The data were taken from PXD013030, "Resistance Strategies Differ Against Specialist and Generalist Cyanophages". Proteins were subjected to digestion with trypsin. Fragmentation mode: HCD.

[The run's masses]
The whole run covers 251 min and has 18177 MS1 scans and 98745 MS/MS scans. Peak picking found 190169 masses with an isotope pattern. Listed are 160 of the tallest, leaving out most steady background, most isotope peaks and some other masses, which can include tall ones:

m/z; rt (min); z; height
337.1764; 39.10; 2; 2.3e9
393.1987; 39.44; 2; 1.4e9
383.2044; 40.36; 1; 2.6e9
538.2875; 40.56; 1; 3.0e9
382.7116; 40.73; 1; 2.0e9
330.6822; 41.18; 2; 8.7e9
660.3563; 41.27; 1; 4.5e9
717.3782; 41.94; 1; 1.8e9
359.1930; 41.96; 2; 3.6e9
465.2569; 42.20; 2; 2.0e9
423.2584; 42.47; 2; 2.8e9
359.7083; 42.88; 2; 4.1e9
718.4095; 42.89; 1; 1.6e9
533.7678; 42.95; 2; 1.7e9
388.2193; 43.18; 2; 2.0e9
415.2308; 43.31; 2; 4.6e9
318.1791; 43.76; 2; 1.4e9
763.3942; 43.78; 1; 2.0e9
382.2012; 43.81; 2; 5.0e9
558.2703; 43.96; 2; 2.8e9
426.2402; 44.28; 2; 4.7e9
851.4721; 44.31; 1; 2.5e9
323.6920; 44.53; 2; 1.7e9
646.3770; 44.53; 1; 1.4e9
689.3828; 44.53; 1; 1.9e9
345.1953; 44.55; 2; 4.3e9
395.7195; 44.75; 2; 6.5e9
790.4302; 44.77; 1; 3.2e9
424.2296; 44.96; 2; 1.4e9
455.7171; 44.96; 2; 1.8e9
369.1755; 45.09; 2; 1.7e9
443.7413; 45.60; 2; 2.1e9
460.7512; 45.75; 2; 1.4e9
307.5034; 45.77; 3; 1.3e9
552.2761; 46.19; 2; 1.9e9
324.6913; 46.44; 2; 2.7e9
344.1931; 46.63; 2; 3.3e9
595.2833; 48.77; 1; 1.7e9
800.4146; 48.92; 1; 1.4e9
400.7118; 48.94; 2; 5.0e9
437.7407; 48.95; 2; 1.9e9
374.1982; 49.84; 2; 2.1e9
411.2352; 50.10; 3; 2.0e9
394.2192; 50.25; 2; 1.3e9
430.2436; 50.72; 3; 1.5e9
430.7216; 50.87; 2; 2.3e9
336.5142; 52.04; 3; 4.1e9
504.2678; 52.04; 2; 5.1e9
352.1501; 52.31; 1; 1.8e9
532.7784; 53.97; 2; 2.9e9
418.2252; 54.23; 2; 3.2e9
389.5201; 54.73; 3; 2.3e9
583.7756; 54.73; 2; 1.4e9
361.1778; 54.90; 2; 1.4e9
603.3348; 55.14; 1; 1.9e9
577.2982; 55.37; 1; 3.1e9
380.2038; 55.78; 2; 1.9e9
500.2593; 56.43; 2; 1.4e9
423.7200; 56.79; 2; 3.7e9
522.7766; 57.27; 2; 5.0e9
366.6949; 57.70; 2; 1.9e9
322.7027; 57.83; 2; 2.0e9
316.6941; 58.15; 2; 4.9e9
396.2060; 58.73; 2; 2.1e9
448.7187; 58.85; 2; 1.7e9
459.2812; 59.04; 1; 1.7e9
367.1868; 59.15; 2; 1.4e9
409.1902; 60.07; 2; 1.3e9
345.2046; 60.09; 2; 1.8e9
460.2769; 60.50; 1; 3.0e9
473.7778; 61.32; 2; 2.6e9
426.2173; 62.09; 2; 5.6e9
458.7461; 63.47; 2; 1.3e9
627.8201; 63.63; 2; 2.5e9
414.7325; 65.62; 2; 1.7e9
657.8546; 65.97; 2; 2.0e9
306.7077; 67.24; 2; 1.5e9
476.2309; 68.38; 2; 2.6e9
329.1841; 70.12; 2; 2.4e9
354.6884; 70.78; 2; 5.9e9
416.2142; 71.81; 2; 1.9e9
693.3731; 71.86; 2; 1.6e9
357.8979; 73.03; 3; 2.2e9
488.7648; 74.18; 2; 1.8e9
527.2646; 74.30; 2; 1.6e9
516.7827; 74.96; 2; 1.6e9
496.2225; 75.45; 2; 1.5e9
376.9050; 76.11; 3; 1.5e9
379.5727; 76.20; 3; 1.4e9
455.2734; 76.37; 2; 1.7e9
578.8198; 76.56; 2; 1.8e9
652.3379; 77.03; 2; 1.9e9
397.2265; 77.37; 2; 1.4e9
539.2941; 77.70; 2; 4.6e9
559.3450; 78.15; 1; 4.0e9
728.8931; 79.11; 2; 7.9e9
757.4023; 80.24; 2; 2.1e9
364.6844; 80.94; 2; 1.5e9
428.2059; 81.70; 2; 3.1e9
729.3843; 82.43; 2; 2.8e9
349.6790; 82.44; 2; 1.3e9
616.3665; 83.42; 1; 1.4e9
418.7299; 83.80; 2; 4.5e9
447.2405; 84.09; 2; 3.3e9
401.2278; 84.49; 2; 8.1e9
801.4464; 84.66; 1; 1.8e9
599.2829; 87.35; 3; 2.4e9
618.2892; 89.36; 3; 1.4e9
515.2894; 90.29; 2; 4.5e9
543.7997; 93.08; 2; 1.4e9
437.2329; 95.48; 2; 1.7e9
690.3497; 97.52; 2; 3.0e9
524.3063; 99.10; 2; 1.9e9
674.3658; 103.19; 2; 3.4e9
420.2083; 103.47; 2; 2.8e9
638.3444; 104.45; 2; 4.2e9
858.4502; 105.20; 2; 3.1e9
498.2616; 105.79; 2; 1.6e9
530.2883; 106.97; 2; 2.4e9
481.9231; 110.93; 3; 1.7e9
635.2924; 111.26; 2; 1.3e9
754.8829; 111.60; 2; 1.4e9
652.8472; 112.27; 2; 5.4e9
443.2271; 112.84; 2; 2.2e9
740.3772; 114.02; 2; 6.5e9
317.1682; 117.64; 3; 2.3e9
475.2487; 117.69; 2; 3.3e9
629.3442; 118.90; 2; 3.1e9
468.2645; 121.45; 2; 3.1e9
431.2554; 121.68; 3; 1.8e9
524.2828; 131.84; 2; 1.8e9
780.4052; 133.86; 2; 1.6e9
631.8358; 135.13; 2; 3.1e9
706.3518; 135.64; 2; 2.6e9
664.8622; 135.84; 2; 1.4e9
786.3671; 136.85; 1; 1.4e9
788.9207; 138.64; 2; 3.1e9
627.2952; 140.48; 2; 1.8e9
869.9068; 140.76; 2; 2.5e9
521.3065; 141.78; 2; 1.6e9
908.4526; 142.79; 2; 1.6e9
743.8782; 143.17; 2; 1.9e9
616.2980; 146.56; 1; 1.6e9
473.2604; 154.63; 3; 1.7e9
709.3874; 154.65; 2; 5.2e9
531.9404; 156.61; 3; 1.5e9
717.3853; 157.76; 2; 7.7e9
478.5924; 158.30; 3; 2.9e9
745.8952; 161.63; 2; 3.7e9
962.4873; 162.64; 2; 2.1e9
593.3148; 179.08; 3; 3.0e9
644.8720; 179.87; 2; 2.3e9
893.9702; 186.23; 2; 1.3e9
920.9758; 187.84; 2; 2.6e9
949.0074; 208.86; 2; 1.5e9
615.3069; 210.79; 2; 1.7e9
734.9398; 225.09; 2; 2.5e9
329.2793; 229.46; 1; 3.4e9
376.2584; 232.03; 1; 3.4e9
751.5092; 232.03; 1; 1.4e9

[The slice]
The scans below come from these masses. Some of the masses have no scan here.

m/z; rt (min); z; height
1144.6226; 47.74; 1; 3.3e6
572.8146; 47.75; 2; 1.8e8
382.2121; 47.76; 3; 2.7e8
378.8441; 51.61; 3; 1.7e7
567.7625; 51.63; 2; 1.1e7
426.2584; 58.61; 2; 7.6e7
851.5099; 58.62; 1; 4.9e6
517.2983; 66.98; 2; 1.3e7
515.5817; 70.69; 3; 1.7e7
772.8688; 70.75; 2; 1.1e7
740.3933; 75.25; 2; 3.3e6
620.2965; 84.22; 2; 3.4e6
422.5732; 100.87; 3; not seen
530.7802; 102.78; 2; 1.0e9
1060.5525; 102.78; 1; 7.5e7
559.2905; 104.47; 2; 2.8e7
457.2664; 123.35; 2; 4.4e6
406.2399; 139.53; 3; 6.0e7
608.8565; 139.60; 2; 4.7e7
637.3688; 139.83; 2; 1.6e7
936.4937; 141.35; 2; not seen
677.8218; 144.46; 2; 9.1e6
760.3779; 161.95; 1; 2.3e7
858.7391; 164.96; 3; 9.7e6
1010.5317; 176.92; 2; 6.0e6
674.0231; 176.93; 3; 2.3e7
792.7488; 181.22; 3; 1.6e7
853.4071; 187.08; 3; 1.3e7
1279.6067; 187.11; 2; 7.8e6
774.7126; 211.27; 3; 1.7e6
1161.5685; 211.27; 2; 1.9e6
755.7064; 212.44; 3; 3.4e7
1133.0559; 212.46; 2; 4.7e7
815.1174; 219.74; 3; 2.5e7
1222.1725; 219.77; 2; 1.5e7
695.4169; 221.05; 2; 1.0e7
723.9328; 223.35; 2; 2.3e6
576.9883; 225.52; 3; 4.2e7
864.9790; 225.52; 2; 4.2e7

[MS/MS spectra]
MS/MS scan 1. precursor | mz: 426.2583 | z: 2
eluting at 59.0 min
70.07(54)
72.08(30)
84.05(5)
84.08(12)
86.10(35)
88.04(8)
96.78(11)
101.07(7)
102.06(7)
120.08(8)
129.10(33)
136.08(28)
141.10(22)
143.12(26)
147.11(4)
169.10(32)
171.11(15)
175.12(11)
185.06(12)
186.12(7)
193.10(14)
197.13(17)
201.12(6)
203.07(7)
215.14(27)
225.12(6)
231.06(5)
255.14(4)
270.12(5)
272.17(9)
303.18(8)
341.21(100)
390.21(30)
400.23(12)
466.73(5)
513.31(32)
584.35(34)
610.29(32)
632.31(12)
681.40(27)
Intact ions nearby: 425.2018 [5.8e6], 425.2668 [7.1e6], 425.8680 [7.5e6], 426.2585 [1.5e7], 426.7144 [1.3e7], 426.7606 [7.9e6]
Ions assigned:
- y_1, 175.12
- y_2, 272.17
- y_3, 400.23
- y_4, 513.31
- y_5, 584.35
- y_6, 681.40
- y_6^2+, 341.21
- b_2, 171.11
- y_2-17, 255.14
- a_2, 143.12
- int(AP-28), 141.10
- int(AP), 169.10
- P immonium, 70.07
- V immonium, 72.08
- Q-17 immonium, 84.05
- L/I immonium, 86.10
- Q immonium, 101.07
Sequence: VAPAIQPR
Reliability: 0.99

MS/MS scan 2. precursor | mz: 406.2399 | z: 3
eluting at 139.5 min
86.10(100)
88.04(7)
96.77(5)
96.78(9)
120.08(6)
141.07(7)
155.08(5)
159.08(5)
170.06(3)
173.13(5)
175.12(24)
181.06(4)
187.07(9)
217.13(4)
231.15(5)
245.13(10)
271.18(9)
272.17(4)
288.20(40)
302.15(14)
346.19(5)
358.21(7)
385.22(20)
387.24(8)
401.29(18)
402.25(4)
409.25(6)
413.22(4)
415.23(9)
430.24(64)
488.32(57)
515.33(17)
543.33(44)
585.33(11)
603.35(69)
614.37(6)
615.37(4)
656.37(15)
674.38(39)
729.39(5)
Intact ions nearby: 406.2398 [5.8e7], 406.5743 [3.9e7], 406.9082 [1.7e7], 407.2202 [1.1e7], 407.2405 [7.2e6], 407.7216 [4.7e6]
Ions assigned:
- y_1, 175.12
- y_2, 288.20
- y_3, 401.29
- y_4, 488.32
- y_5, 603.35
- y_6, 674.38
- b_4, 430.24
- b_5, 543.33
- b_6, 614.37
- b_7, 729.39
- y_2-17, 271.18
- y_5-18, 585.33
- y_6-18, 656.37
- b_4-17, 413.22
- a_4, 402.25
- a_5, 515.33
- int(GP), 155.08
- int(AD-28), 159.08
- int(AD), 187.07
- int(PF-28), 217.13
- int(PF), 245.13
- int(GPF), 302.15
- int(PFI), 358.21
- int(GPFI), 415.23
- L/I immonium, 86.10
- D immonium, 88.04
- F immonium, 120.08
Sequence: KGPFIADSLLR
Reliability: 0.99

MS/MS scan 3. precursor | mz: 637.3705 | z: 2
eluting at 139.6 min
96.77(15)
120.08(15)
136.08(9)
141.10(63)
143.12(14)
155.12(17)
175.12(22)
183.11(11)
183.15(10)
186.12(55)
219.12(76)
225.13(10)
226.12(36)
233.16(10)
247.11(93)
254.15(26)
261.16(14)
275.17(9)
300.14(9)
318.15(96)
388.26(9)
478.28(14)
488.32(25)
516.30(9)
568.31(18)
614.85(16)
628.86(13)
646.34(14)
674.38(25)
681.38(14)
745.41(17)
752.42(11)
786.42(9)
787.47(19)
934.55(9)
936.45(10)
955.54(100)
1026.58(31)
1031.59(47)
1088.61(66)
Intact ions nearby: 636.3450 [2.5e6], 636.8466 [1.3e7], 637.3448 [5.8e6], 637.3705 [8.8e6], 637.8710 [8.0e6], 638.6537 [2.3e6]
Ions assigned:
- y_1, 175.12
- y_4, 488.32
- y_6, 674.38
- y_7, 787.47
- y_9, 1031.59
- y_9^2+, 516.30
- y_10, 1088.61
- b_7, 786.42
- b_2-18, 225.13
- b_2-17, 226.12
- precursor-17^2+, 628.86
- F immonium, 120.08
Sequence: K(cam)GPFIADSLLR
Reliability: 0.45
Alternatives: (cam)-KGPFIADSLLR (confidence 0.45)
Localization is not certain.

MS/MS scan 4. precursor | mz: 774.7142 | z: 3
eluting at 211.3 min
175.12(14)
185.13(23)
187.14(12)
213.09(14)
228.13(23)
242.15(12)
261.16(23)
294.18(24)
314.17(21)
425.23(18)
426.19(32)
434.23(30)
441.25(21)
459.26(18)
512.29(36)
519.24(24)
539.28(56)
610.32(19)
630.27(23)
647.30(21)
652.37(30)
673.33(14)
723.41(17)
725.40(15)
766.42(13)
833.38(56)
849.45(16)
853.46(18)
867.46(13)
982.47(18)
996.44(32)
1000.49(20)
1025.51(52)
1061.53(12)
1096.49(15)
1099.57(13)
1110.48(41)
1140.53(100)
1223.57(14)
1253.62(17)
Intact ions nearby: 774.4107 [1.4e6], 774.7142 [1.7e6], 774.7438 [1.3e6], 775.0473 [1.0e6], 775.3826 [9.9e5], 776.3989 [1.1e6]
Ions assigned:
- y_2, 261.16
- y_4, 519.24
- y_5, 647.30
- y_6, 833.38
- y_7, 996.44
- y_8, 1110.48
- y_9, 1223.57
- b_3, 314.17
- b_9, 1000.49
- b_10, 1099.57
- y_5-17, 630.27
Sequence: VDVLNQTTEVINYWQEEGK(cam)
Reliability: 0.25
Alternatives: VDVLNQTTEVINYWQEE(cam)GK (confidence 0.05); VDVLNQTTEVINYWQE(cam)EGK (confidence 0.05)
Localization is not certain.

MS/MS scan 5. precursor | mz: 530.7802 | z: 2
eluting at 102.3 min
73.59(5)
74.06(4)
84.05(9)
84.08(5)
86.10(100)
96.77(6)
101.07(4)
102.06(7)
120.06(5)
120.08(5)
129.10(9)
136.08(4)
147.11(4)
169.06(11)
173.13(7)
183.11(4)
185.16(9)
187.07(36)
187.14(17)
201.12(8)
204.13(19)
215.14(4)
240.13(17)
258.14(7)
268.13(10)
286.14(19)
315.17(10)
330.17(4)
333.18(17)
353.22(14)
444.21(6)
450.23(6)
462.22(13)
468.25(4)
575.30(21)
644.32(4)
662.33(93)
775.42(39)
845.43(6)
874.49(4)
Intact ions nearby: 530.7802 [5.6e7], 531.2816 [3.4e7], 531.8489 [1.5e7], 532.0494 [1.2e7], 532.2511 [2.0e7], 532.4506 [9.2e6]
Ions assigned:
- y_1, 147.11
- y_2, 204.13
- y_3, 333.18
- y_4, 462.22
- y_5, 575.30
- y_6, 662.33
- y_7, 775.42
- y_8, 874.49
- b_2, 187.07
- b_3, 286.14
- y_1-18, 129.10
- y_3-18, 315.17
- y_4-18, 444.21
- y_6-18, 644.32
- b_2-18, 169.06
- b_3-18, 268.13
- b_5-18, 468.25
- a_1, 102.06
- a_3, 258.14
- int(IS-28), 173.13
- int(IS-18), 183.11
- int(IS), 201.12
- int(SLE), 330.17
- E-18 immonium, 84.05
- K-17 immonium, 84.08
- L/I immonium, 86.10
Sequence: EGVISLEEGK
Reliability: 0.99

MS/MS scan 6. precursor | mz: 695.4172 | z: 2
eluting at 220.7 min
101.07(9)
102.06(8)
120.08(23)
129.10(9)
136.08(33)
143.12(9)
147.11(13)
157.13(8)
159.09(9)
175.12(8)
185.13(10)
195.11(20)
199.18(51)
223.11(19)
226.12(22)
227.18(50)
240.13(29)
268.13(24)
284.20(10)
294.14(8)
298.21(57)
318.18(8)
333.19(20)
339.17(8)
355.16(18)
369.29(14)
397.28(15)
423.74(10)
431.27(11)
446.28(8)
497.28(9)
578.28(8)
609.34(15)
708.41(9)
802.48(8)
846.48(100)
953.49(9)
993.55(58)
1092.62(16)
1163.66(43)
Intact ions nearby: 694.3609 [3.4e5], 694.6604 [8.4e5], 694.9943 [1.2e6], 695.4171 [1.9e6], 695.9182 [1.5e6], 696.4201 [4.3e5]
Ions assigned:
- y_1, 175.12
- y_8, 846.48
- y_8^2+, 423.74
- y_9, 993.55
- y_9^2+, 497.28
- y_10, 1092.62
- y_11, 1163.66
- b_2, 227.18
- b_3, 298.21
- b_4, 397.28
- a_2, 199.18
- a_4, 369.29
- int(IA-28), 157.13
- int(IA), 185.13
- int(IAV), 284.20
- int(AVF), 318.18
- int(IAVF), 431.27
- F immonium, 120.08
Sequence: IIAVFPTLVFGGR
Reliability: 0.90

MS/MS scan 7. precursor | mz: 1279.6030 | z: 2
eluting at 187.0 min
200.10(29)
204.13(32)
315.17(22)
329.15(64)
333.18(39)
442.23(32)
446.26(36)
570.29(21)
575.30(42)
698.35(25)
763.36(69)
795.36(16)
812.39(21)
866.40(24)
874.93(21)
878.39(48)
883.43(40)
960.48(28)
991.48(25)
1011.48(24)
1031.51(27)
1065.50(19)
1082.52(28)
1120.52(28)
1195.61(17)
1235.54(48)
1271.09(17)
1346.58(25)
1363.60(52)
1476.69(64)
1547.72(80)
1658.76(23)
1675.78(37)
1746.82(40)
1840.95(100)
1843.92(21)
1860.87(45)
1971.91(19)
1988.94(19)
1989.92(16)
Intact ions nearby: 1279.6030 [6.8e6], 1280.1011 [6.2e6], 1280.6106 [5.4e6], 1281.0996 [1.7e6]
Ions assigned:
- y_2, 204.13
- y_3, 333.18
- y_4, 446.26
- y_5, 575.30
- y_7, 763.36
- y_8, 878.39
- y_9, 991.48
- y_10, 1120.52
- y_11, 1235.54
- y_12, 1363.60
- y_13, 1476.69
- y_14, 1547.72
- y_15, 1675.78
- y_16, 1746.82
- y_17, 1860.87
- y_18, 1988.94
- b_2, 200.10
- b_3, 329.15
- b_4, 442.23
- b_5, 570.29
- b_6, 698.35
- b_7, 812.39
- b_8, 883.43
- b_9, 1011.48
- b_10, 1082.52
- b_11, 1195.61
- y_3-18, 315.17
- y_12-17, 1346.58
- y_15-17, 1658.76
- y_18-17, 1971.91
- b_7-17, 795.36
- b_8-17, 866.40
- b_10-17, 1065.50
- precursor-17^2+, 1271.09
Sequence: AQEIQQNAQALQDELDGMEIEGK
Reliability: 0.99

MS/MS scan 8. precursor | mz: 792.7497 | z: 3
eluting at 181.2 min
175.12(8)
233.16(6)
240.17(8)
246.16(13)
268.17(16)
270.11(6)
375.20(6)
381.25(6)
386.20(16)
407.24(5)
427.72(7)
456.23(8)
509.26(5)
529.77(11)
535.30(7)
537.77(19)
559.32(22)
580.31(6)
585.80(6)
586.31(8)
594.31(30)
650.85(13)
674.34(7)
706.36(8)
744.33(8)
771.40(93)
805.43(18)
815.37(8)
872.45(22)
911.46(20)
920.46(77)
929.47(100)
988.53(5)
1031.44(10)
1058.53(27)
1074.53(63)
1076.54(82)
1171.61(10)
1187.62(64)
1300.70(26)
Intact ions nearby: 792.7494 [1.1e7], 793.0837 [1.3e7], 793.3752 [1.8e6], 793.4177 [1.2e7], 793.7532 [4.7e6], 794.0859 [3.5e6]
Ions assigned:
- y_1, 175.12
- y_2, 246.16
- y_3, 375.20
- y_5, 559.32
- y_6, 674.34
- y_7, 771.40
- y_7^2+, 386.20
- y_8, 872.45
- y_9, 929.47
- y_10, 1076.54
- b_4, 407.24
- b_5, 535.30
- b_7, 706.36
- b_8, 805.43
- b_9, 920.46
- b_10^2+, 509.26
- b_11, 1074.53
- b_11^2+, 537.77
- b_12, 1187.62
- b_12^2+, 594.31
- b_13, 1300.70
- b_13^2+, 650.85
- y_8-18^2+, 427.72
- y_9-18, 911.46
- y_9-18^2+, 456.23
- y_10-18, 1058.53
- y_10-18^2+, 529.77
- y_11-18, 1171.61
- y_11-18^2+, 586.31
- b_12-17^2+, 585.80
- int(PGL), 268.17
- int(DPG), 270.11
- int(PGLL), 381.25
Sequence: HIGVQGNVDPGLLFGTPDAIEAR
Reliability: 0.99

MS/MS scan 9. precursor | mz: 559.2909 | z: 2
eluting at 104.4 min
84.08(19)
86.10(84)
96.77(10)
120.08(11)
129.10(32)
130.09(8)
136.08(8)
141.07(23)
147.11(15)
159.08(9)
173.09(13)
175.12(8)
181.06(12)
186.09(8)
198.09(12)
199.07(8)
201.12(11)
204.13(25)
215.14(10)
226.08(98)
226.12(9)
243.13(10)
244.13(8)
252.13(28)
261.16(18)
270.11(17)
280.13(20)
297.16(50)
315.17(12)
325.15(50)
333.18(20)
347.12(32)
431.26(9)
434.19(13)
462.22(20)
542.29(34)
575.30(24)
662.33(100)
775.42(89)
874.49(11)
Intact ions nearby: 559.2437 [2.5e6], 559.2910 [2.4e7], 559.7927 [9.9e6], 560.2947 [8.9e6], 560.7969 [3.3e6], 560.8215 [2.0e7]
Ions assigned:
- y_1, 147.11
- y_2, 204.13
- y_3, 333.18
- y_4, 462.22
- y_5, 575.30
- y_6, 662.33
- y_7, 775.42
- y_8, 874.49
- y_1-18, 129.10
- y_1-17, 130.09
- b_2-18, 226.08
- b_3-18, 325.15
- a_1, 159.08
- a_3, 315.17
- int(IS), 201.12
- K-17 immonium, 84.08
- L/I immonium, 86.10
Sequence: E(cam)GVISLEEGK
Reliability: 0.45
Alternatives: (cam)-EGVISLEEGK (confidence 0.15)
Localization is not certain.

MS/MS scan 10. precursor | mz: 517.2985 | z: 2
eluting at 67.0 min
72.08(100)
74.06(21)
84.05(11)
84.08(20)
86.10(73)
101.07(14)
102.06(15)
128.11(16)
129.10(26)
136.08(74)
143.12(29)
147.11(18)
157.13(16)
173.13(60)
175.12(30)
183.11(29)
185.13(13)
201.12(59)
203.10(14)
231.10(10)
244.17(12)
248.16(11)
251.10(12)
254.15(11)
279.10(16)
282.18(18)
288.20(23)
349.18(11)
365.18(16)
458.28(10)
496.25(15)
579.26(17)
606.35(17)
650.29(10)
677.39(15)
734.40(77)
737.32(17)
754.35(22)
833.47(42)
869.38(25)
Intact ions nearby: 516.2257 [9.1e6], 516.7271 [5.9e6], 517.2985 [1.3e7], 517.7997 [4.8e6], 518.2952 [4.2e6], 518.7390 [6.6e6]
Ions assigned:
- y_1, 147.11
- y_2, 248.16
- y_6, 606.35
- y_7, 677.39
- y_8, 734.40
- y_9, 833.47
- b_2, 201.12
- y_1-18, 129.10
- b_2-18, 183.11
- b_3-18, 282.18
- a_2, 173.13
- V immonium, 72.08
- T immonium, 74.06
- K-17 immonium, 84.08
- L/I immonium, 86.10
Sequence: VTVGAGSTITK
Reliability: 0.99

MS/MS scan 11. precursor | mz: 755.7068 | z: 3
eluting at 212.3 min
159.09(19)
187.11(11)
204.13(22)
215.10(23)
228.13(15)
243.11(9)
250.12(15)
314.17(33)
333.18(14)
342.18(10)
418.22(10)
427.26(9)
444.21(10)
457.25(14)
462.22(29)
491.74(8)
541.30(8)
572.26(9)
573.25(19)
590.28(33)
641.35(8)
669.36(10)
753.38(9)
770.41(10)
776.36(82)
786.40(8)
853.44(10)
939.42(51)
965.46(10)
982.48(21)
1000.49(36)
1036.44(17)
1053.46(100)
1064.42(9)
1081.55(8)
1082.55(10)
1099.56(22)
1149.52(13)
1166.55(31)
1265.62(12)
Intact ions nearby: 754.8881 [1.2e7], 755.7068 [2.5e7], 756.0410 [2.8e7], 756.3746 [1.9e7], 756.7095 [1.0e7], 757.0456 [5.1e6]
Ions assigned:
- y_2, 204.13
- y_3, 333.18
- y_4, 462.22
- y_5, 590.28
- y_6, 776.36
- y_7, 939.42
- y_8, 1053.46
- y_9, 1166.55
- y_10, 1265.62
- b_2, 215.10
- b_3, 314.17
- b_5, 541.30
- b_6, 669.36
- b_7, 770.41
- b_9, 1000.49
- b_10, 1099.56
- y_4-18, 444.21
- y_5-17, 573.25
- y_8-17, 1036.44
- y_9-17, 1149.52
- b_7-17, 753.38
- b_8-18, 853.44
- b_9-18, 982.48
- b_10-18, 1081.55
- a_2, 187.11
- int(LN), 228.13
- int(NQ), 243.11
- W immonium, 159.09
- b_10-18 isotope, 1082.55
Sequence: VDVLNQTTEVINYWQEEGK
Reliability: 0.99

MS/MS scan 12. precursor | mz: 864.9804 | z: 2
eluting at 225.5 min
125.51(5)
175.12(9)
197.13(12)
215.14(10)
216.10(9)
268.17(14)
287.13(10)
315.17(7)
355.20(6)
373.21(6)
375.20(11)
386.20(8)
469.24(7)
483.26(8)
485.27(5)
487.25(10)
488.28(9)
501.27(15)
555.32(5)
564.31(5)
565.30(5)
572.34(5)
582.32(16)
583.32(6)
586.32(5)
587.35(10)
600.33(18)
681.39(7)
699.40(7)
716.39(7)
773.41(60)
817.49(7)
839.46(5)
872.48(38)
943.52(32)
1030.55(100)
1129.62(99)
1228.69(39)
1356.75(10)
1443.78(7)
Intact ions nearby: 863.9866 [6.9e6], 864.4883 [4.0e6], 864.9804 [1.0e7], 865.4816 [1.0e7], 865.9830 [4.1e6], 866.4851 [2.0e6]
Ions assigned:
- y_1, 175.12
- y_3, 375.20
- y_4, 488.28
- y_5, 587.35
- y_6, 716.39
- y_7, 773.41
- y_8, 872.48
- y_9, 943.52
- y_10, 1030.55
- y_11, 1129.62
- y_12, 1228.69
- y_13, 1356.75
- y_14, 1443.78
- b_2, 215.14
- b_4, 373.21
- b_5, 501.27
- b_6, 600.33
- b_7, 699.40
- y_2-17, 287.13
- b_2-18, 197.13
- b_3-18, 268.17
- b_4-18, 355.20
- b_5-18, 483.26
- b_6-18, 582.32
- b_7-18, 681.39
- b_9-18, 839.46
- a_6, 572.34
- int(SQ), 216.10
- int(SQV), 315.17
- int(ASQV), 386.20
Sequence: LTASQVVSAVGEVLAER
Reliability: 0.99

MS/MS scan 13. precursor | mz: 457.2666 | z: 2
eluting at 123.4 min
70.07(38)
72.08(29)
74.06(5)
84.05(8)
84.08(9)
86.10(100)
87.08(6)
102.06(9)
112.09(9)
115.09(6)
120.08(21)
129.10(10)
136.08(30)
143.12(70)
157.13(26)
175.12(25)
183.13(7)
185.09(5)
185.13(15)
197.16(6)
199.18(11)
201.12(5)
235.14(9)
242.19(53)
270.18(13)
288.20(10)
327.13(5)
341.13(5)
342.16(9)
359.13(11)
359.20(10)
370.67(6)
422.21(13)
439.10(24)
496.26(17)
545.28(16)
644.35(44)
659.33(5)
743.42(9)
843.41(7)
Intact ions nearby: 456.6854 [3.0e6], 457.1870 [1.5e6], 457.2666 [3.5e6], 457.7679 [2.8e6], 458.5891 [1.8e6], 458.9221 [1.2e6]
Ions assigned:
- y_1, 175.12
- y_3, 359.20
- y_4, 545.28
- y_5, 644.35
- y_6, 743.42
- b_2, 270.18
- a_1, 143.12
- a_2, 242.19
- int(PS), 185.09
- P immonium, 70.07
- V immonium, 72.08
- L/I immonium, 86.10
- R-17 immonium, 112.09
Sequence: (cam)-LVVWPSR
Reliability: 0.85

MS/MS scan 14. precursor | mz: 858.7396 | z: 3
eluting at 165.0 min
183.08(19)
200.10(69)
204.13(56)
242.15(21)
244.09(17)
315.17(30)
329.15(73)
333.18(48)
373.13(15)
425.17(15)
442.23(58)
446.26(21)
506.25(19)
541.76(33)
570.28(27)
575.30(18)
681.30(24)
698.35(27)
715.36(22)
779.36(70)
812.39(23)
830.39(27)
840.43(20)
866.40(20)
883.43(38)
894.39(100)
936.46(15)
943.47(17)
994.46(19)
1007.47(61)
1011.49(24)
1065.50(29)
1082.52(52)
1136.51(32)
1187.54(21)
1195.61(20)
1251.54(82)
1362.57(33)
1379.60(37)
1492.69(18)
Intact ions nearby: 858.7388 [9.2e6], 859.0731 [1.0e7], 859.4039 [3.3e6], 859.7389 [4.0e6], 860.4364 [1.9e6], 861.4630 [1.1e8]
Compared with scan 7, this peptide measures about 16.01 Da heavier. Recurring here: scan 7's b_8, b_9, b_10, b_11, y_2, y_3, y_4 and y_5. Moved by the same mass: that scan's y_7 to 779.36, y_8 to 894.39, y_9 to 1007.47, y_10 to 1136.51, y_11 to 1251.54.
Ions assigned:
- y_2, 204.13
- y_3, 333.18
- y_4, 446.26
- y_5, 575.30
- y_7, 779.36
- y_8, 894.39
- y_9, 1007.47
- y_10, 1136.51
- y_11, 1251.54
- y_12, 1379.60
- y_13, 1492.69
- b_2, 200.10
- b_3, 329.15
- b_4, 442.23
- b_6, 698.35
- b_7, 812.39
- b_8, 883.43
- b_9, 1011.49
- b_10, 1082.52
- b_11, 1195.61
- y_3-18, 315.17
- y_7-64, 715.36
- y_8-64, 830.39
- y_9-64, 943.47
- y_11-64, 1187.54
- y_12-17, 1362.57
- y_12-18^2+, 681.30
- b_2-17, 183.08
- b_8-17, 866.40
- b_9-17, 994.46
- b_10-17, 1065.50
- int(IQ), 242.15
- int(QD), 244.09
- int(QDE), 373.13
Sequence: AQEIQQNAQALQDELDGM(ox)EIEGK
Reliability: 0.99

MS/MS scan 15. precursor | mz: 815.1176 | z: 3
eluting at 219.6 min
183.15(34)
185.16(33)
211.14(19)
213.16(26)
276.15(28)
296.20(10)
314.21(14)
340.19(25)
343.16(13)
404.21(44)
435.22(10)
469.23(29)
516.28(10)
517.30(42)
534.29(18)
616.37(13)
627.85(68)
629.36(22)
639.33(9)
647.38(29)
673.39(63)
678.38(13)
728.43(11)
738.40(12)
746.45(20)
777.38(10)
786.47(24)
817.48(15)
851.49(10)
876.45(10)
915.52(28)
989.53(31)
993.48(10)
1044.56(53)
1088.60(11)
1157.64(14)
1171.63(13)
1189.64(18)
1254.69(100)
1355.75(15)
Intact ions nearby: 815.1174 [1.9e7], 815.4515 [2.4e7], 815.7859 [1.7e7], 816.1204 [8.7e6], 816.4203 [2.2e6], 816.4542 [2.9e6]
Ions assigned:
- y_2, 276.15
- y_4, 404.21
- y_5, 517.30
- y_6, 616.37
- y_7, 673.39
- y_8, 786.47
- y_9, 915.52
- y_10, 1044.56
- y_11, 1157.64
- y_12, 1254.69
- y_12^2+, 627.85
- y_13, 1355.75
- y_13^2+, 678.38
- b_2, 213.16
- b_3, 314.21
- b_5, 534.29
- b_6, 647.38
- b_7, 746.45
- b_8, 817.48
- b_10, 989.53
- b_11, 1088.60
- b_12, 1189.64
- b_3-18, 296.20
- b_5-18, 516.28
- b_6-18, 629.36
- b_7-18, 728.43
- b_12-18, 1171.63
- a_2, 185.16
- int(PI-28), 183.15
- int(PI), 211.14
- int(PIE), 340.19
- int(VAGD), 343.16
- int(TYGI), 435.22
- int(PIEE), 469.23
- int(PIEEIG), 639.33
Sequence: LVTYGIVAGDVTPIEEIGVIGAKE
Reliability: 0.99

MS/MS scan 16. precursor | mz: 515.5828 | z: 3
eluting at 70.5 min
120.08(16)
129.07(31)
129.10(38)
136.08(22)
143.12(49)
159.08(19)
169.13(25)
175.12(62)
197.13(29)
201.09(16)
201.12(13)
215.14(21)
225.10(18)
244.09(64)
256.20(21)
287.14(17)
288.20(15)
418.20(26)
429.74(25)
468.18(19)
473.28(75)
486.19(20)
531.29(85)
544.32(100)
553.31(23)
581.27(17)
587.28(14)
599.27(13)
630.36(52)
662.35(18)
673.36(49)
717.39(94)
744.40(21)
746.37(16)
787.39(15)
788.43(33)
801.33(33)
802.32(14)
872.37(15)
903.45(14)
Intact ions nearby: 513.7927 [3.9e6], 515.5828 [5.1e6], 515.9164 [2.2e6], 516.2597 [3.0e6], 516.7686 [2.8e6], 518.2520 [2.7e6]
Ions assigned:
- y_1, 175.12
- y_2, 288.20
- y_4, 473.28
- y_5, 544.32
- y_6, 673.36
- y_7, 744.40
- b_2, 225.10
- b_5, 486.19
- b_6, 599.27
- b_8, 801.33
- b_9, 872.37
- b_5-18, 468.18
- b_6-18, 581.27
Sequence: SHSSSISDAEAGQIR
Reliability: 0.99

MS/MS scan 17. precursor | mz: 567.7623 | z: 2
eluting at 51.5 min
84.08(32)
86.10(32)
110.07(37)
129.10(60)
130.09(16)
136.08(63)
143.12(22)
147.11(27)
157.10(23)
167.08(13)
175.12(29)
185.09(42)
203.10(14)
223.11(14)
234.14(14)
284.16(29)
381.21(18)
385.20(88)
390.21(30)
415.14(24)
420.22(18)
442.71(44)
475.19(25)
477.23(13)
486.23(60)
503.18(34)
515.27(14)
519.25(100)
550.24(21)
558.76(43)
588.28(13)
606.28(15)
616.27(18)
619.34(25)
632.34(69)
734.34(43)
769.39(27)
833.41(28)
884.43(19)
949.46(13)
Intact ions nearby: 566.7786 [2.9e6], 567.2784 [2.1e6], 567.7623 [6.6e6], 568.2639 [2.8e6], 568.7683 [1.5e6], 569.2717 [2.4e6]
Ions assigned:
- y_1, 175.12
- y_4, 390.21
- y_5, 519.25
- y_6, 632.34
- y_7, 769.39
- y_7^2+, 385.20
- y_8, 884.43
- y_8^2+, 442.71
- y_9^2+, 486.23
- b_4, 503.18
- b_5, 616.27
- y_9-18^2+, 477.23
- a_2, 223.11
- a_4, 475.19
- a_5, 588.28
- precursor-18^2+, 558.76
- L/I immonium, 86.10
- H immonium, 110.07
- Y immonium, 136.08
Sequence: YSDHIEAGSR
Reliability: 0.99

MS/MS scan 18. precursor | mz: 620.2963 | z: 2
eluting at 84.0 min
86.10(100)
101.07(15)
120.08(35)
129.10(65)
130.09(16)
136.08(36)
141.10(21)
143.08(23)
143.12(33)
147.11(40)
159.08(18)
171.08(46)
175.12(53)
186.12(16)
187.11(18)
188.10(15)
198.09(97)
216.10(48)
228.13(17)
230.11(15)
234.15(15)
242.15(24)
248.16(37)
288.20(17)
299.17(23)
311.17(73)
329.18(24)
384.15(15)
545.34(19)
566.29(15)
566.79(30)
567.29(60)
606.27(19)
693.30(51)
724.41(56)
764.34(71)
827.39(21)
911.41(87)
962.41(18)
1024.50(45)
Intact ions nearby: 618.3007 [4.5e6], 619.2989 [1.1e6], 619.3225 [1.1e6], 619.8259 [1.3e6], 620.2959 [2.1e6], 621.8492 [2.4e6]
Ions assigned:
- y_1, 147.11
- y_6, 606.27
- y_7, 693.30
- y_8, 764.34
- y_9, 911.41
- y_10, 1024.50
- b_2, 216.10
- b_3, 329.18
- y_1-18, 129.10
- y_1-17, 130.09
- b_2-18, 198.09
- b_3-18, 311.17
- a_2, 188.10
- int(AS), 159.08
- L/I immonium, 86.10
- F immonium, 120.08
Sequence: (cam)-GTLFASSGDEAK
Reliability: 0.70

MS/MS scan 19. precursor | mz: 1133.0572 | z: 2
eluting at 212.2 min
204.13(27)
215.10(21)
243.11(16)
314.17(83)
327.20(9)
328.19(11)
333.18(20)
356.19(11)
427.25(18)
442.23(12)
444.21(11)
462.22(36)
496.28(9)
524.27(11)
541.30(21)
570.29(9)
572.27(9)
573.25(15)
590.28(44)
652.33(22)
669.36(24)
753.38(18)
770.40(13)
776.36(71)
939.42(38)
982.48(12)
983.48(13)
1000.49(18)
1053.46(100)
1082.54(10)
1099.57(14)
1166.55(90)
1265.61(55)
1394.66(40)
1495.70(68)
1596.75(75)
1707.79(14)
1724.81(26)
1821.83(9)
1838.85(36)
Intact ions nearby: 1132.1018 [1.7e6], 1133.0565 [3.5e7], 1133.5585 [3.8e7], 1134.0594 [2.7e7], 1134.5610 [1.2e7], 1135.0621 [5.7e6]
The same neutral mass as scan 11, in a different charge state and at about the same time. Recurring here: scan 11's y_3, y_4, y_5, y_6, y_7, y_8, y_9 and y_10.
Ions assigned:
- y_2, 204.13
- y_3, 333.18
- y_4, 462.22
- y_5, 590.28
- y_6, 776.36
- y_7, 939.42
- y_8, 1053.46
- y_9, 1166.55
- y_10, 1265.61
- y_11, 1394.66
- y_12, 1495.70
- y_13, 1596.75
- y_14, 1724.81
- y_15, 1838.85
- b_2, 215.10
- b_3, 314.17
- b_4, 427.25
- b_5, 541.30
- b_6, 669.36
- b_7, 770.40
- b_9, 1000.49
- b_10, 1099.57
- y_4-18, 444.21
- y_5-18, 572.27
- y_5-17, 573.25
- y_14-17, 1707.79
- y_15-17, 1821.83
- b_5-17, 524.27
- b_6-17, 652.33
- b_7-17, 753.38
- b_9-18, 982.48
- b_10-17, 1082.54
- int(NQ), 243.11
- int(VLN), 327.20
- int(DVL), 328.19
- int(LNQ), 356.19
- int(DVLN), 442.23
- b_9-18 isotope, 983.48
Sequence: VDVLNQTTEVINYWQEEGK
Reliability: 0.99

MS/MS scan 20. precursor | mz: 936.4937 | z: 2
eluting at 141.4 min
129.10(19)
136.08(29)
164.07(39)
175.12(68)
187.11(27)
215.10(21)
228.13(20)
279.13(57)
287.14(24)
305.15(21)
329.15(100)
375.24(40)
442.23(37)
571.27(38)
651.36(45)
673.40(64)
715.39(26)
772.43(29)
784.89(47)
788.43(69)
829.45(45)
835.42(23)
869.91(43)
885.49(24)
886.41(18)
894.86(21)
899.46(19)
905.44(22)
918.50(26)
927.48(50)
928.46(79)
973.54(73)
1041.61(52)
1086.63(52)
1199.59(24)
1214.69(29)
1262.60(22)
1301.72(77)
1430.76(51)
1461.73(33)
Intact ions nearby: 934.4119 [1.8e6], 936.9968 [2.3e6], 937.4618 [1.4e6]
Ions assigned:
- y_1, 175.12
- y_3, 375.24
- y_6, 673.40
- y_7, 788.43
- y_8, 973.54
- y_9, 1086.63
- y_10, 1214.69
- y_11, 1301.72
- y_11^2+, 651.36
- y_12, 1430.76
- y_13^2+, 772.43
- y_14^2+, 829.45
- b_2, 215.10
- b_3, 329.15
- b_4, 442.23
- b_5, 571.27
- b_10, 1199.59
- a_2, 187.11
- precursor-18^2+, 927.48
- int(NL), 228.13
Sequence: DVNLESQLK(cam)DGQITVR
Reliability: 0.90

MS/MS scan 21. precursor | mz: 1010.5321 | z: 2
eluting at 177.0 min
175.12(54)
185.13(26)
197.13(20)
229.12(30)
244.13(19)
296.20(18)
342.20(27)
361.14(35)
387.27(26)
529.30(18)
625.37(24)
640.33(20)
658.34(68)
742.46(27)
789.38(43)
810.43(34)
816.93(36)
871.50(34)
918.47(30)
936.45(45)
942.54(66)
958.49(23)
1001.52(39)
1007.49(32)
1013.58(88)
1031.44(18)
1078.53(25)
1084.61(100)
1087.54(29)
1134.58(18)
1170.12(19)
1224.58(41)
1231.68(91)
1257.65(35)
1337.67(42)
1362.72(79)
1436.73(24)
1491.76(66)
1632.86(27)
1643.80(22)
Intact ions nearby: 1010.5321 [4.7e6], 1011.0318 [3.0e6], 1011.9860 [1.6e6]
Ions assigned:
- y_1, 175.12
- y_3, 387.27
- y_6, 742.46
- y_7, 871.50
- y_8, 942.54
- y_9, 1013.58
- y_10, 1084.61
- y_11, 1231.68
- y_12, 1362.72
- y_13, 1491.76
- y_14^2+, 810.43
- y_16^2+, 918.47
- b_2, 185.13
- b_5, 529.30
- b_6, 658.34
- b_7, 789.38
- b_8, 936.45
- b_9, 1007.49
- b_10, 1078.53
- b_6-18, 640.33
- precursor-18^2+, 1001.52
- int(DK), 244.13
Sequence: ALTDKEMFAAAEQQVLVR
Reliability: 0.99

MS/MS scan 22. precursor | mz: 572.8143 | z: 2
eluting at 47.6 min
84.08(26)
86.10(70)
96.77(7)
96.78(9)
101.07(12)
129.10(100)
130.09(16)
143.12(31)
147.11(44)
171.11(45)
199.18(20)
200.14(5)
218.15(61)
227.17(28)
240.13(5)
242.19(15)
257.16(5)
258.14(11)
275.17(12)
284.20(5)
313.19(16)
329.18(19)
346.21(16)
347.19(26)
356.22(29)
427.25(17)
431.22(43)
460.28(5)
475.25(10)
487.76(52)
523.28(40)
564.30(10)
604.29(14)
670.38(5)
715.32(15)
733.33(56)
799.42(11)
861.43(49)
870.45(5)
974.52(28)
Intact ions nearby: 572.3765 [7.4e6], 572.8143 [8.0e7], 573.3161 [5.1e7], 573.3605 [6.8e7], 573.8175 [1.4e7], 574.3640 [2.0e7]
Ions assigned:
- y_1, 147.11
- y_2, 275.17
- y_3, 346.21
- y_4, 475.25
- y_5, 604.29
- y_6, 733.33
- y_7, 861.43
- y_7^2+, 431.22
- y_8, 974.52
- y_8^2+, 487.76
- y_9^2+, 523.28
- b_2, 171.11
- b_3, 284.20
- b_6, 670.38
- b_7, 799.42
- b_8, 870.45
- y_1-18, 129.10
- y_1-17, 130.09
- y_2-18, 257.16
- y_2-17, 258.14
- y_3-17, 329.18
- y_6-18, 715.32
- a_2, 143.12
- precursor-17^2+, 564.30
- int(IK), 242.19
- K-17 immonium, 84.08
- L/I immonium, 86.10
- Q immonium, 101.07
Sequence: VAIKEEEAQK
Reliability: 0.99

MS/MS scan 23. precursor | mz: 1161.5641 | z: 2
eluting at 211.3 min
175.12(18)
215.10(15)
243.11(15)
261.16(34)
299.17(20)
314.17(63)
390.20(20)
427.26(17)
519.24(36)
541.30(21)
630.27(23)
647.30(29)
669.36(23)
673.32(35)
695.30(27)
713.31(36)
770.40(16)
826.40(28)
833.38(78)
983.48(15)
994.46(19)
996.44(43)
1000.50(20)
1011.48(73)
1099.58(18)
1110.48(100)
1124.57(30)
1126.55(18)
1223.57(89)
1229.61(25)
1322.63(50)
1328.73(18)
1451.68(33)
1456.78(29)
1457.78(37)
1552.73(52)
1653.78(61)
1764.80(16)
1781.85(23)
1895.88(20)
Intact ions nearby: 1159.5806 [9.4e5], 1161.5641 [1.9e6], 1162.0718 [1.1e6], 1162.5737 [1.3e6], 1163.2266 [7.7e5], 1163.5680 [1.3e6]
Ions assigned:
- y_2, 261.16
- y_3, 390.20
- y_4, 519.24
- y_5, 647.30
- y_6, 833.38
- y_7, 996.44
- y_8, 1110.48
- y_9, 1223.57
- y_10, 1322.63
- y_11, 1451.68
- y_12, 1552.73
- y_13, 1653.78
- y_15, 1895.88
- b_2, 215.10
- b_3, 314.17
- b_4, 427.26
- b_5, 541.30
- b_6, 669.36
- b_7, 770.40
- b_9, 1000.50
- y_5-17, 630.27
- y_14-17, 1764.80
- b_9-17, 983.48
- int(NQ), 243.11
Sequence: VDVLNQTTEVINYWQEEGK(cam)
Reliability: 0.40
Alternatives: VDVLNQTTEVINYWQEE(cam)GK (confidence 0.15)
Localization is not certain.

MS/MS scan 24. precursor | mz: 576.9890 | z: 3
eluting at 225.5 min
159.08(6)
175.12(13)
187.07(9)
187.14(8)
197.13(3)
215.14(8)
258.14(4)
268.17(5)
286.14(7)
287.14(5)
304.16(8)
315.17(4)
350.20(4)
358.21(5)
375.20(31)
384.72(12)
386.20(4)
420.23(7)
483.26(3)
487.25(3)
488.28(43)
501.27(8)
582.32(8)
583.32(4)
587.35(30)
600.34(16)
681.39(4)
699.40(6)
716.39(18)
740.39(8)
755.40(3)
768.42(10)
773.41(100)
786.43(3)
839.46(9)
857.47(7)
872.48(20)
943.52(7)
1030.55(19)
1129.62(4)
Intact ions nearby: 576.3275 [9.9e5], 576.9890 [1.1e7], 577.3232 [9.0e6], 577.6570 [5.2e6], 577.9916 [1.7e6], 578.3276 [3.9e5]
Same neutral mass as scan 12, at another charge and at about the same time. Shared peaks include scan 12's y_4, y_5, y_6, y_7, y_8, y_9, y_10 and y_11.
Ions assigned:
- y_1, 175.12
- y_2, 304.16
- y_3, 375.20
- y_4, 488.28
- y_5, 587.35
- y_6, 716.39
- y_7, 773.41
- y_8, 872.48
- y_9, 943.52
- y_10, 1030.55
- y_11, 1129.62
- b_2, 215.14
- b_5, 501.27
- b_6, 600.34
- b_7, 699.40
- b_8, 786.43
- b_9, 857.47
- y_2-17, 287.14
- y_7-18, 755.40
- b_2-18, 197.13
- b_3-18, 268.17
- b_5-18, 483.26
- b_6-18, 582.32
- b_7-18, 681.39
- b_8-18, 768.42
- b_9-18, 839.46
- a_2, 187.14
- int(AS), 159.08
- int(GE), 187.07
- int(VSA), 258.14
- int(VGE), 286.14
- int(SQV), 315.17
- int(ASQV), 386.20
Sequence: LTASQVVSAVGEVLAER
Reliability: 0.99

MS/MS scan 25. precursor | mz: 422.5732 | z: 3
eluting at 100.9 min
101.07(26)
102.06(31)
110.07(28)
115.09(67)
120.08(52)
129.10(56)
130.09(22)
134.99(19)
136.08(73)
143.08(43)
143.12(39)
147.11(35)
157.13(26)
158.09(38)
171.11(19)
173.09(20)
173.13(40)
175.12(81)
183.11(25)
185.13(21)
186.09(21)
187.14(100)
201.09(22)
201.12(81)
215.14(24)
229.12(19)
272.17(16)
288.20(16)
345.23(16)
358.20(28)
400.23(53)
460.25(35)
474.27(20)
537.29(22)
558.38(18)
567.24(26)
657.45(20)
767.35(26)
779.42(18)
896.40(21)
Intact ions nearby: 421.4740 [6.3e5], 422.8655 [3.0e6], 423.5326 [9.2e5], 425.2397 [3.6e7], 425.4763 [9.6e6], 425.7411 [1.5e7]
Ions assigned:
- y_1, 175.12
- y_4, 400.23
- y_5, 537.29
- y_7, 779.42
- b_2, 215.14
- y_1-17, 158.09
- a_2, 187.14
- E immonium, 102.06
- H immonium, 110.07
Sequence: TLTGIEIHPGAR with an M+1 precursor
Reliability: 0.90

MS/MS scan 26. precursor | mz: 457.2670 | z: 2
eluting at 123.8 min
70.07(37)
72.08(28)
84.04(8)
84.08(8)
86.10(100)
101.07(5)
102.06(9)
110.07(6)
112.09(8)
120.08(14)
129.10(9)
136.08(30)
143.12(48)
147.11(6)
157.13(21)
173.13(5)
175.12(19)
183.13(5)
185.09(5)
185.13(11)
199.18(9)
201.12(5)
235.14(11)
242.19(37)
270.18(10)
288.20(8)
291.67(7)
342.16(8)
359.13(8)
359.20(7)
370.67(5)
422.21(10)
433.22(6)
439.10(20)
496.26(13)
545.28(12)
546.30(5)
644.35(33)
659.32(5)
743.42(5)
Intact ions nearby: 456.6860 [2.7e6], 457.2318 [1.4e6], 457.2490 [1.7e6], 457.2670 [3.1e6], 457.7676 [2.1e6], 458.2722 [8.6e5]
Same precursor as scan 13 and at about the same time. The peaks in common include that scan's b_2, y_1, y_3, y_4, y_5 and y_6.
Ions assigned:
- y_1, 175.12
- y_3, 359.20
- y_4, 545.28
- y_5, 644.35
- y_6, 743.42
- b_2, 270.18
- a_1, 143.12
- a_2, 242.19
- int(PS), 185.09
- P immonium, 70.07
- V immonium, 72.08
- L/I immonium, 86.10
- R-17 immonium, 112.09
Sequence: (cam)-LVVWPSR
Reliability: 0.85

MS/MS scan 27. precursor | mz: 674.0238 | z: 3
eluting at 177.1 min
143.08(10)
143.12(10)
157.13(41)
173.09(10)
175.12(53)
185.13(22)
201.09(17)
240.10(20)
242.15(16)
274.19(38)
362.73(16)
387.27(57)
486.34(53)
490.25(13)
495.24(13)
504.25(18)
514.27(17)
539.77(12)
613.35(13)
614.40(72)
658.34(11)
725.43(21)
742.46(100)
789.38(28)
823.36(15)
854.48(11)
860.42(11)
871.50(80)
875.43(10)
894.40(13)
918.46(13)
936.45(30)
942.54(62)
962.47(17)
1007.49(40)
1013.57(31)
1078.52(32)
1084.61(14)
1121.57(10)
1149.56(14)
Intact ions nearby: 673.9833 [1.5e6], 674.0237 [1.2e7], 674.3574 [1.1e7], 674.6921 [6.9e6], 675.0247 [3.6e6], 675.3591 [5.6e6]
The same neutral mass as scan 21, at another charge and at about the same time. Shared peaks include scan 21's y_1, y_3, y_6, y_7, y_8, y_9, y_10 and y_16^2+.
Ions assigned:
- y_1, 175.12
- y_2, 274.19
- y_3, 387.27
- y_4, 486.34
- y_5, 614.40
- y_6, 742.46
- y_7, 871.50
- y_8, 942.54
- y_9, 1013.57
- y_10, 1084.61
- y_16^2+, 918.46
- b_2, 185.13
- b_6, 658.34
- b_7, 789.38
- b_8, 936.45
- b_9, 1007.49
- b_9^2+, 504.25
- b_10, 1078.52
- b_10^2+, 539.77
- b_11, 1149.56
- y_6-17, 725.43
- b_9-18^2+, 495.24
- a_2, 157.13
- a_11, 1121.57
- int(AA), 143.08
- int(AE-28), 173.09
- int(AE), 201.09
Sequence: ALTDKEMFAAAEQQVLVR
Reliability: 0.99

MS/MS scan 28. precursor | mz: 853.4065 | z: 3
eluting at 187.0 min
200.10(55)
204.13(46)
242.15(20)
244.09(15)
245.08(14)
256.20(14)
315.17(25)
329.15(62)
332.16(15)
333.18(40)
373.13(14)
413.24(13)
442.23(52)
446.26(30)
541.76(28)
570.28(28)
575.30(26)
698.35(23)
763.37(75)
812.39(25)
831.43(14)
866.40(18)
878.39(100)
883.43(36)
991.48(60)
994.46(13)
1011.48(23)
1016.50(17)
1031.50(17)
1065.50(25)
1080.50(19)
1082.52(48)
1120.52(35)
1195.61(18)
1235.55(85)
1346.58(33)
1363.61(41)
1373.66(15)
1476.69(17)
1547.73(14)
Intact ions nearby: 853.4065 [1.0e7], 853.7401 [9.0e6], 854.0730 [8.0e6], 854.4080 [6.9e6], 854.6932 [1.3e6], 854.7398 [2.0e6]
The same neutral mass as scan 7, at another charge and at about the same time. The peaks in common include scan 7's y_7, y_8, y_9, y_10, y_11, y_12, y_13 and y_14.
Ions assigned:
- y_2, 204.13
- y_3, 333.18
- y_4, 446.26
- y_5, 575.30
- y_7, 763.37
- y_8, 878.39
- y_9, 991.48
- y_10, 1120.52
- y_11, 1235.55
- y_12, 1363.61
- y_13, 1476.69
- y_14, 1547.73
- b_2, 200.10
- b_3, 329.15
- b_4, 442.23
- b_5, 570.28
- b_6, 698.35
- b_7, 812.39
- b_8, 883.43
- b_9, 1011.48
- b_10, 1082.52
- b_11, 1195.61
- y_3-18, 315.17
- y_12-17, 1346.58
- b_8-17, 866.40
- b_9-17, 994.46
- b_10-17, 1065.50
- int(IQ), 242.15
- int(QD), 244.09
- int(DE), 245.08
- int(QDE), 373.13
Sequence: AQEIQQNAQALQDELDGMEIEGK
Reliability: 0.99

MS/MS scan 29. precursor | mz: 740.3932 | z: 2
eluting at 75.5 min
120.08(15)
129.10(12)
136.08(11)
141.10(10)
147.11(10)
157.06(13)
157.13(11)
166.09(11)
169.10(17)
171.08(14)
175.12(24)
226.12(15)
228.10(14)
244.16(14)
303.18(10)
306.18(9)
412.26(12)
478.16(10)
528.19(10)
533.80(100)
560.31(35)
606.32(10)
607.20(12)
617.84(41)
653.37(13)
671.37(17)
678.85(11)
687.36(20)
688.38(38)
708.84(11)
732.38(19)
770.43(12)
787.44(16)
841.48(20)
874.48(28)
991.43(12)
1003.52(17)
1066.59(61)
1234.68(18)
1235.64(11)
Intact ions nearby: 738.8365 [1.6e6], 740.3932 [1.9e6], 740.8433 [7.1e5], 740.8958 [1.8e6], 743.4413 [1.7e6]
Ions assigned:
- y_1, 147.11
- y_2, 244.16
- y_4, 412.26
- y_7, 671.37
- y_8, 770.43
- y_9, 841.48
- y_11, 1066.59
- y_11^2+, 533.80
- y_13, 1234.68
- y_13^2+, 617.84
- y_14^2+, 653.37
- y_1-18, 129.10
- y_12-18^2+, 560.31
- y_15-17^2+, 688.38
- b_2-18, 157.06
- b_3-18, 228.10
- int(AP-28), 141.10
- int(AP), 169.10
- int(PQ), 226.12
Sequence: SSAPAPQAVTSAPAPK
Reliability: 0.99

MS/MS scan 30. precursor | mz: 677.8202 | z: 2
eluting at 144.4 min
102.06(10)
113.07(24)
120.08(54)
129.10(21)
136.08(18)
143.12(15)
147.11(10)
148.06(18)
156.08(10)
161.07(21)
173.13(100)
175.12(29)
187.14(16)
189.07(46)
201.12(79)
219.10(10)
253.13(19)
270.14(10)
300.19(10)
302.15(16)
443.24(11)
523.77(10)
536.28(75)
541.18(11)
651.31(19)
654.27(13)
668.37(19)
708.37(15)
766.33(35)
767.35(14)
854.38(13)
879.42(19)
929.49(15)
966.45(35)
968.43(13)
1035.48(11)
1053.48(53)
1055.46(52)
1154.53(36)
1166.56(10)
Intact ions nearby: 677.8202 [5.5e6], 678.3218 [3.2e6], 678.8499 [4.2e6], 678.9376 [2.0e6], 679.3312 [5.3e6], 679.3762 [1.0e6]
Ions assigned:
- y_1, 175.12
- y_4, 536.28
- y_5, 651.31
- y_6, 766.33
- y_7, 879.42
- y_8, 966.45
- y_9, 1053.48
- y_10, 1166.56
- b_2, 189.07
- b_3, 302.15
- y_9-18, 1035.48
- a_2, 161.07
- Y immonium, 136.08
Sequence: GMLSSLDDPYTR
Reliability: 0.99

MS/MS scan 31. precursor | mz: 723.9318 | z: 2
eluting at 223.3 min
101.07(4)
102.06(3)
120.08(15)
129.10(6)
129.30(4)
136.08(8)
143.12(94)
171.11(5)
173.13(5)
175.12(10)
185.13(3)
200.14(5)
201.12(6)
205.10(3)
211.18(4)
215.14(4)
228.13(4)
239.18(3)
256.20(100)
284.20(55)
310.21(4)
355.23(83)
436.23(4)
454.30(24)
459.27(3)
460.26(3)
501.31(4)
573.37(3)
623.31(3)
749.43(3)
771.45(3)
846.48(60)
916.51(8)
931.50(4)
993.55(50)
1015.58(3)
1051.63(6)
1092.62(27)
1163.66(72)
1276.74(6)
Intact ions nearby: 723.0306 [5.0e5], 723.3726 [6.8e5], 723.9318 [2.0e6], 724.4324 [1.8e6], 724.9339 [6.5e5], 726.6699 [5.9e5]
Compared with scan 6, the neutral mass is about 57.03 Da heavier. Shared peaks include scan 6's y_1, y_8, y_9, y_10 and y_11. Moved by the same mass: that scan's b_2 to 284.20, b_3 to 355.23, b_4 to 454.30.
Ions assigned:
- y_1, 175.12
- y_4, 436.23
- y_7, 749.43
- y_8, 846.48
- y_9, 993.55
- y_10, 1092.62
- y_11, 1163.66
- y_12, 1276.74
- b_1, 171.11
- b_2, 284.20
- b_3, 355.23
- b_4, 454.30
- a_1, 143.12
- a_2, 256.20
- int(IA), 185.13
- int(FG), 205.10
- int(TL), 215.14
- F immonium, 120.08
Sequence: (cam)-IIAVFPTLVFGGR
Reliability: 0.85

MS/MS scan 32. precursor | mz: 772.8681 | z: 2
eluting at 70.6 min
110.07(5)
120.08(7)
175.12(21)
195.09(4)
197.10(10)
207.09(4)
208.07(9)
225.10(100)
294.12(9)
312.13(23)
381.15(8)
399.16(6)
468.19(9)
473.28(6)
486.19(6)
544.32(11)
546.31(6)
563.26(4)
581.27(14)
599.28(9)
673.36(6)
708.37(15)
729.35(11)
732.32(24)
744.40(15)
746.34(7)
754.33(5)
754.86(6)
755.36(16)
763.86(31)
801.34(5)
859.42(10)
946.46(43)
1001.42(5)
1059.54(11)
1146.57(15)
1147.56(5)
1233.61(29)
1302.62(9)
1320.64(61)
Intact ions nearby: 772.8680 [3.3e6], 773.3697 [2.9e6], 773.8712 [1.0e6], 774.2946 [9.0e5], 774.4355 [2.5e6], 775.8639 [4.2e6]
The same neutral mass as scan 16, at another charge and at about the same time. Recurring here: scan 16's b_5, b_6, b_8, y_1, y_4, y_5, y_6 and y_7.
Ions assigned:
- y_1, 175.12
- y_4, 473.28
- y_5, 544.32
- y_6, 673.36
- y_7, 744.40
- y_8, 859.42
- y_9, 946.46
- y_10, 1059.54
- y_11, 1146.57
- y_12, 1233.61
- y_13, 1320.64
- y_14^2+, 729.35
- b_2, 225.10
- b_3, 312.13
- b_4, 399.16
- b_5, 486.19
- b_6, 599.28
- b_8, 801.34
- b_10, 1001.42
- y_13-18, 1302.62
- b_2-18, 207.09
- b_3-18, 294.12
- b_4-18, 381.15
- b_5-18, 468.19
- b_6-18, 581.27
- a_2, 197.10
- precursor-18^2+, 763.86
- H immonium, 110.07
Sequence: SHSSSISDAEAGQIR
Reliability: 0.99

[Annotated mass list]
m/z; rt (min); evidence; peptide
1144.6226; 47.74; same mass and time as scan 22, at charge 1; VAIKEEEAQK
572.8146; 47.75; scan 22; VAIKEEEAQK
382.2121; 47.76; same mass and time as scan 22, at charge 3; VAIKEEEAQK
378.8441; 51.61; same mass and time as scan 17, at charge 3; YSDHIEAGSR
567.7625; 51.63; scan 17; YSDHIEAGSR
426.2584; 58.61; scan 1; VAPAIQPR
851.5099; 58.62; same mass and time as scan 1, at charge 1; VAPAIQPR
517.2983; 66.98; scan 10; VTVGAGSTITK
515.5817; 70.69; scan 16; SHSSSISDAEAGQIR
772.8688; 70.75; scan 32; SHSSSISDAEAGQIR
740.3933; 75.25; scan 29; SSAPAPQAVTSAPAPK
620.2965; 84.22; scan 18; (cam)-GTLFASSGDEAK (uncertain)
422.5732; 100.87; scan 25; TLTGIEIHPGAR with an M+1 precursor
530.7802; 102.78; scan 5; EGVISLEEGK
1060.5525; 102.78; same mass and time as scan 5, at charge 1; EGVISLEEGK
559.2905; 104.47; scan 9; E(cam)GVISLEEGK (only a guess)
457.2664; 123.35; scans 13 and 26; (cam)-LVVWPSR
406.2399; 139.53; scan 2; KGPFIADSLLR
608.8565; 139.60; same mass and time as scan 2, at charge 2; KGPFIADSLLR
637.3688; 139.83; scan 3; K(cam)GPFIADSLLR (site uncertain)
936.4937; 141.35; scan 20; DVNLESQLK(cam)DGQITVR
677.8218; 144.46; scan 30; GMLSSLDDPYTR
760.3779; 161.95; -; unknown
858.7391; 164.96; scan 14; AQEIQQNAQALQDELDGM(ox)EIEGK
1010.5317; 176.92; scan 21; ALTDKEMFAAAEQQVLVR
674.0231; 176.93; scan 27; ALTDKEMFAAAEQQVLVR
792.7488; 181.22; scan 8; HIGVQGNVDPGLLFGTPDAIEAR
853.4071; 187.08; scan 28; AQEIQQNAQALQDELDGMEIEGK
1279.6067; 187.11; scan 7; AQEIQQNAQALQDELDGMEIEGK
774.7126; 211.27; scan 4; VDVLNQTTEVINYWQEEGK(cam) (only a guess)
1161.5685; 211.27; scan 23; VDVLNQTTEVINYWQEEGK(cam) (only a guess)
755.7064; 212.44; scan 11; VDVLNQTTEVINYWQEEGK
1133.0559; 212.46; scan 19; VDVLNQTTEVINYWQEEGK
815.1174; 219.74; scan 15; LVTYGIVAGDVTPIEEIGVIGAKE
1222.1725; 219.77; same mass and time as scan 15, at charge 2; LVTYGIVAGDVTPIEEIGVIGAKE
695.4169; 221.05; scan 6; IIAVFPTLVFGGR
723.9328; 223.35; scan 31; (cam)-IIAVFPTLVFGGR
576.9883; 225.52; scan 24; LTASQVVSAVGEVLAER
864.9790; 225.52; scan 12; LTASQVVSAVGEVLAER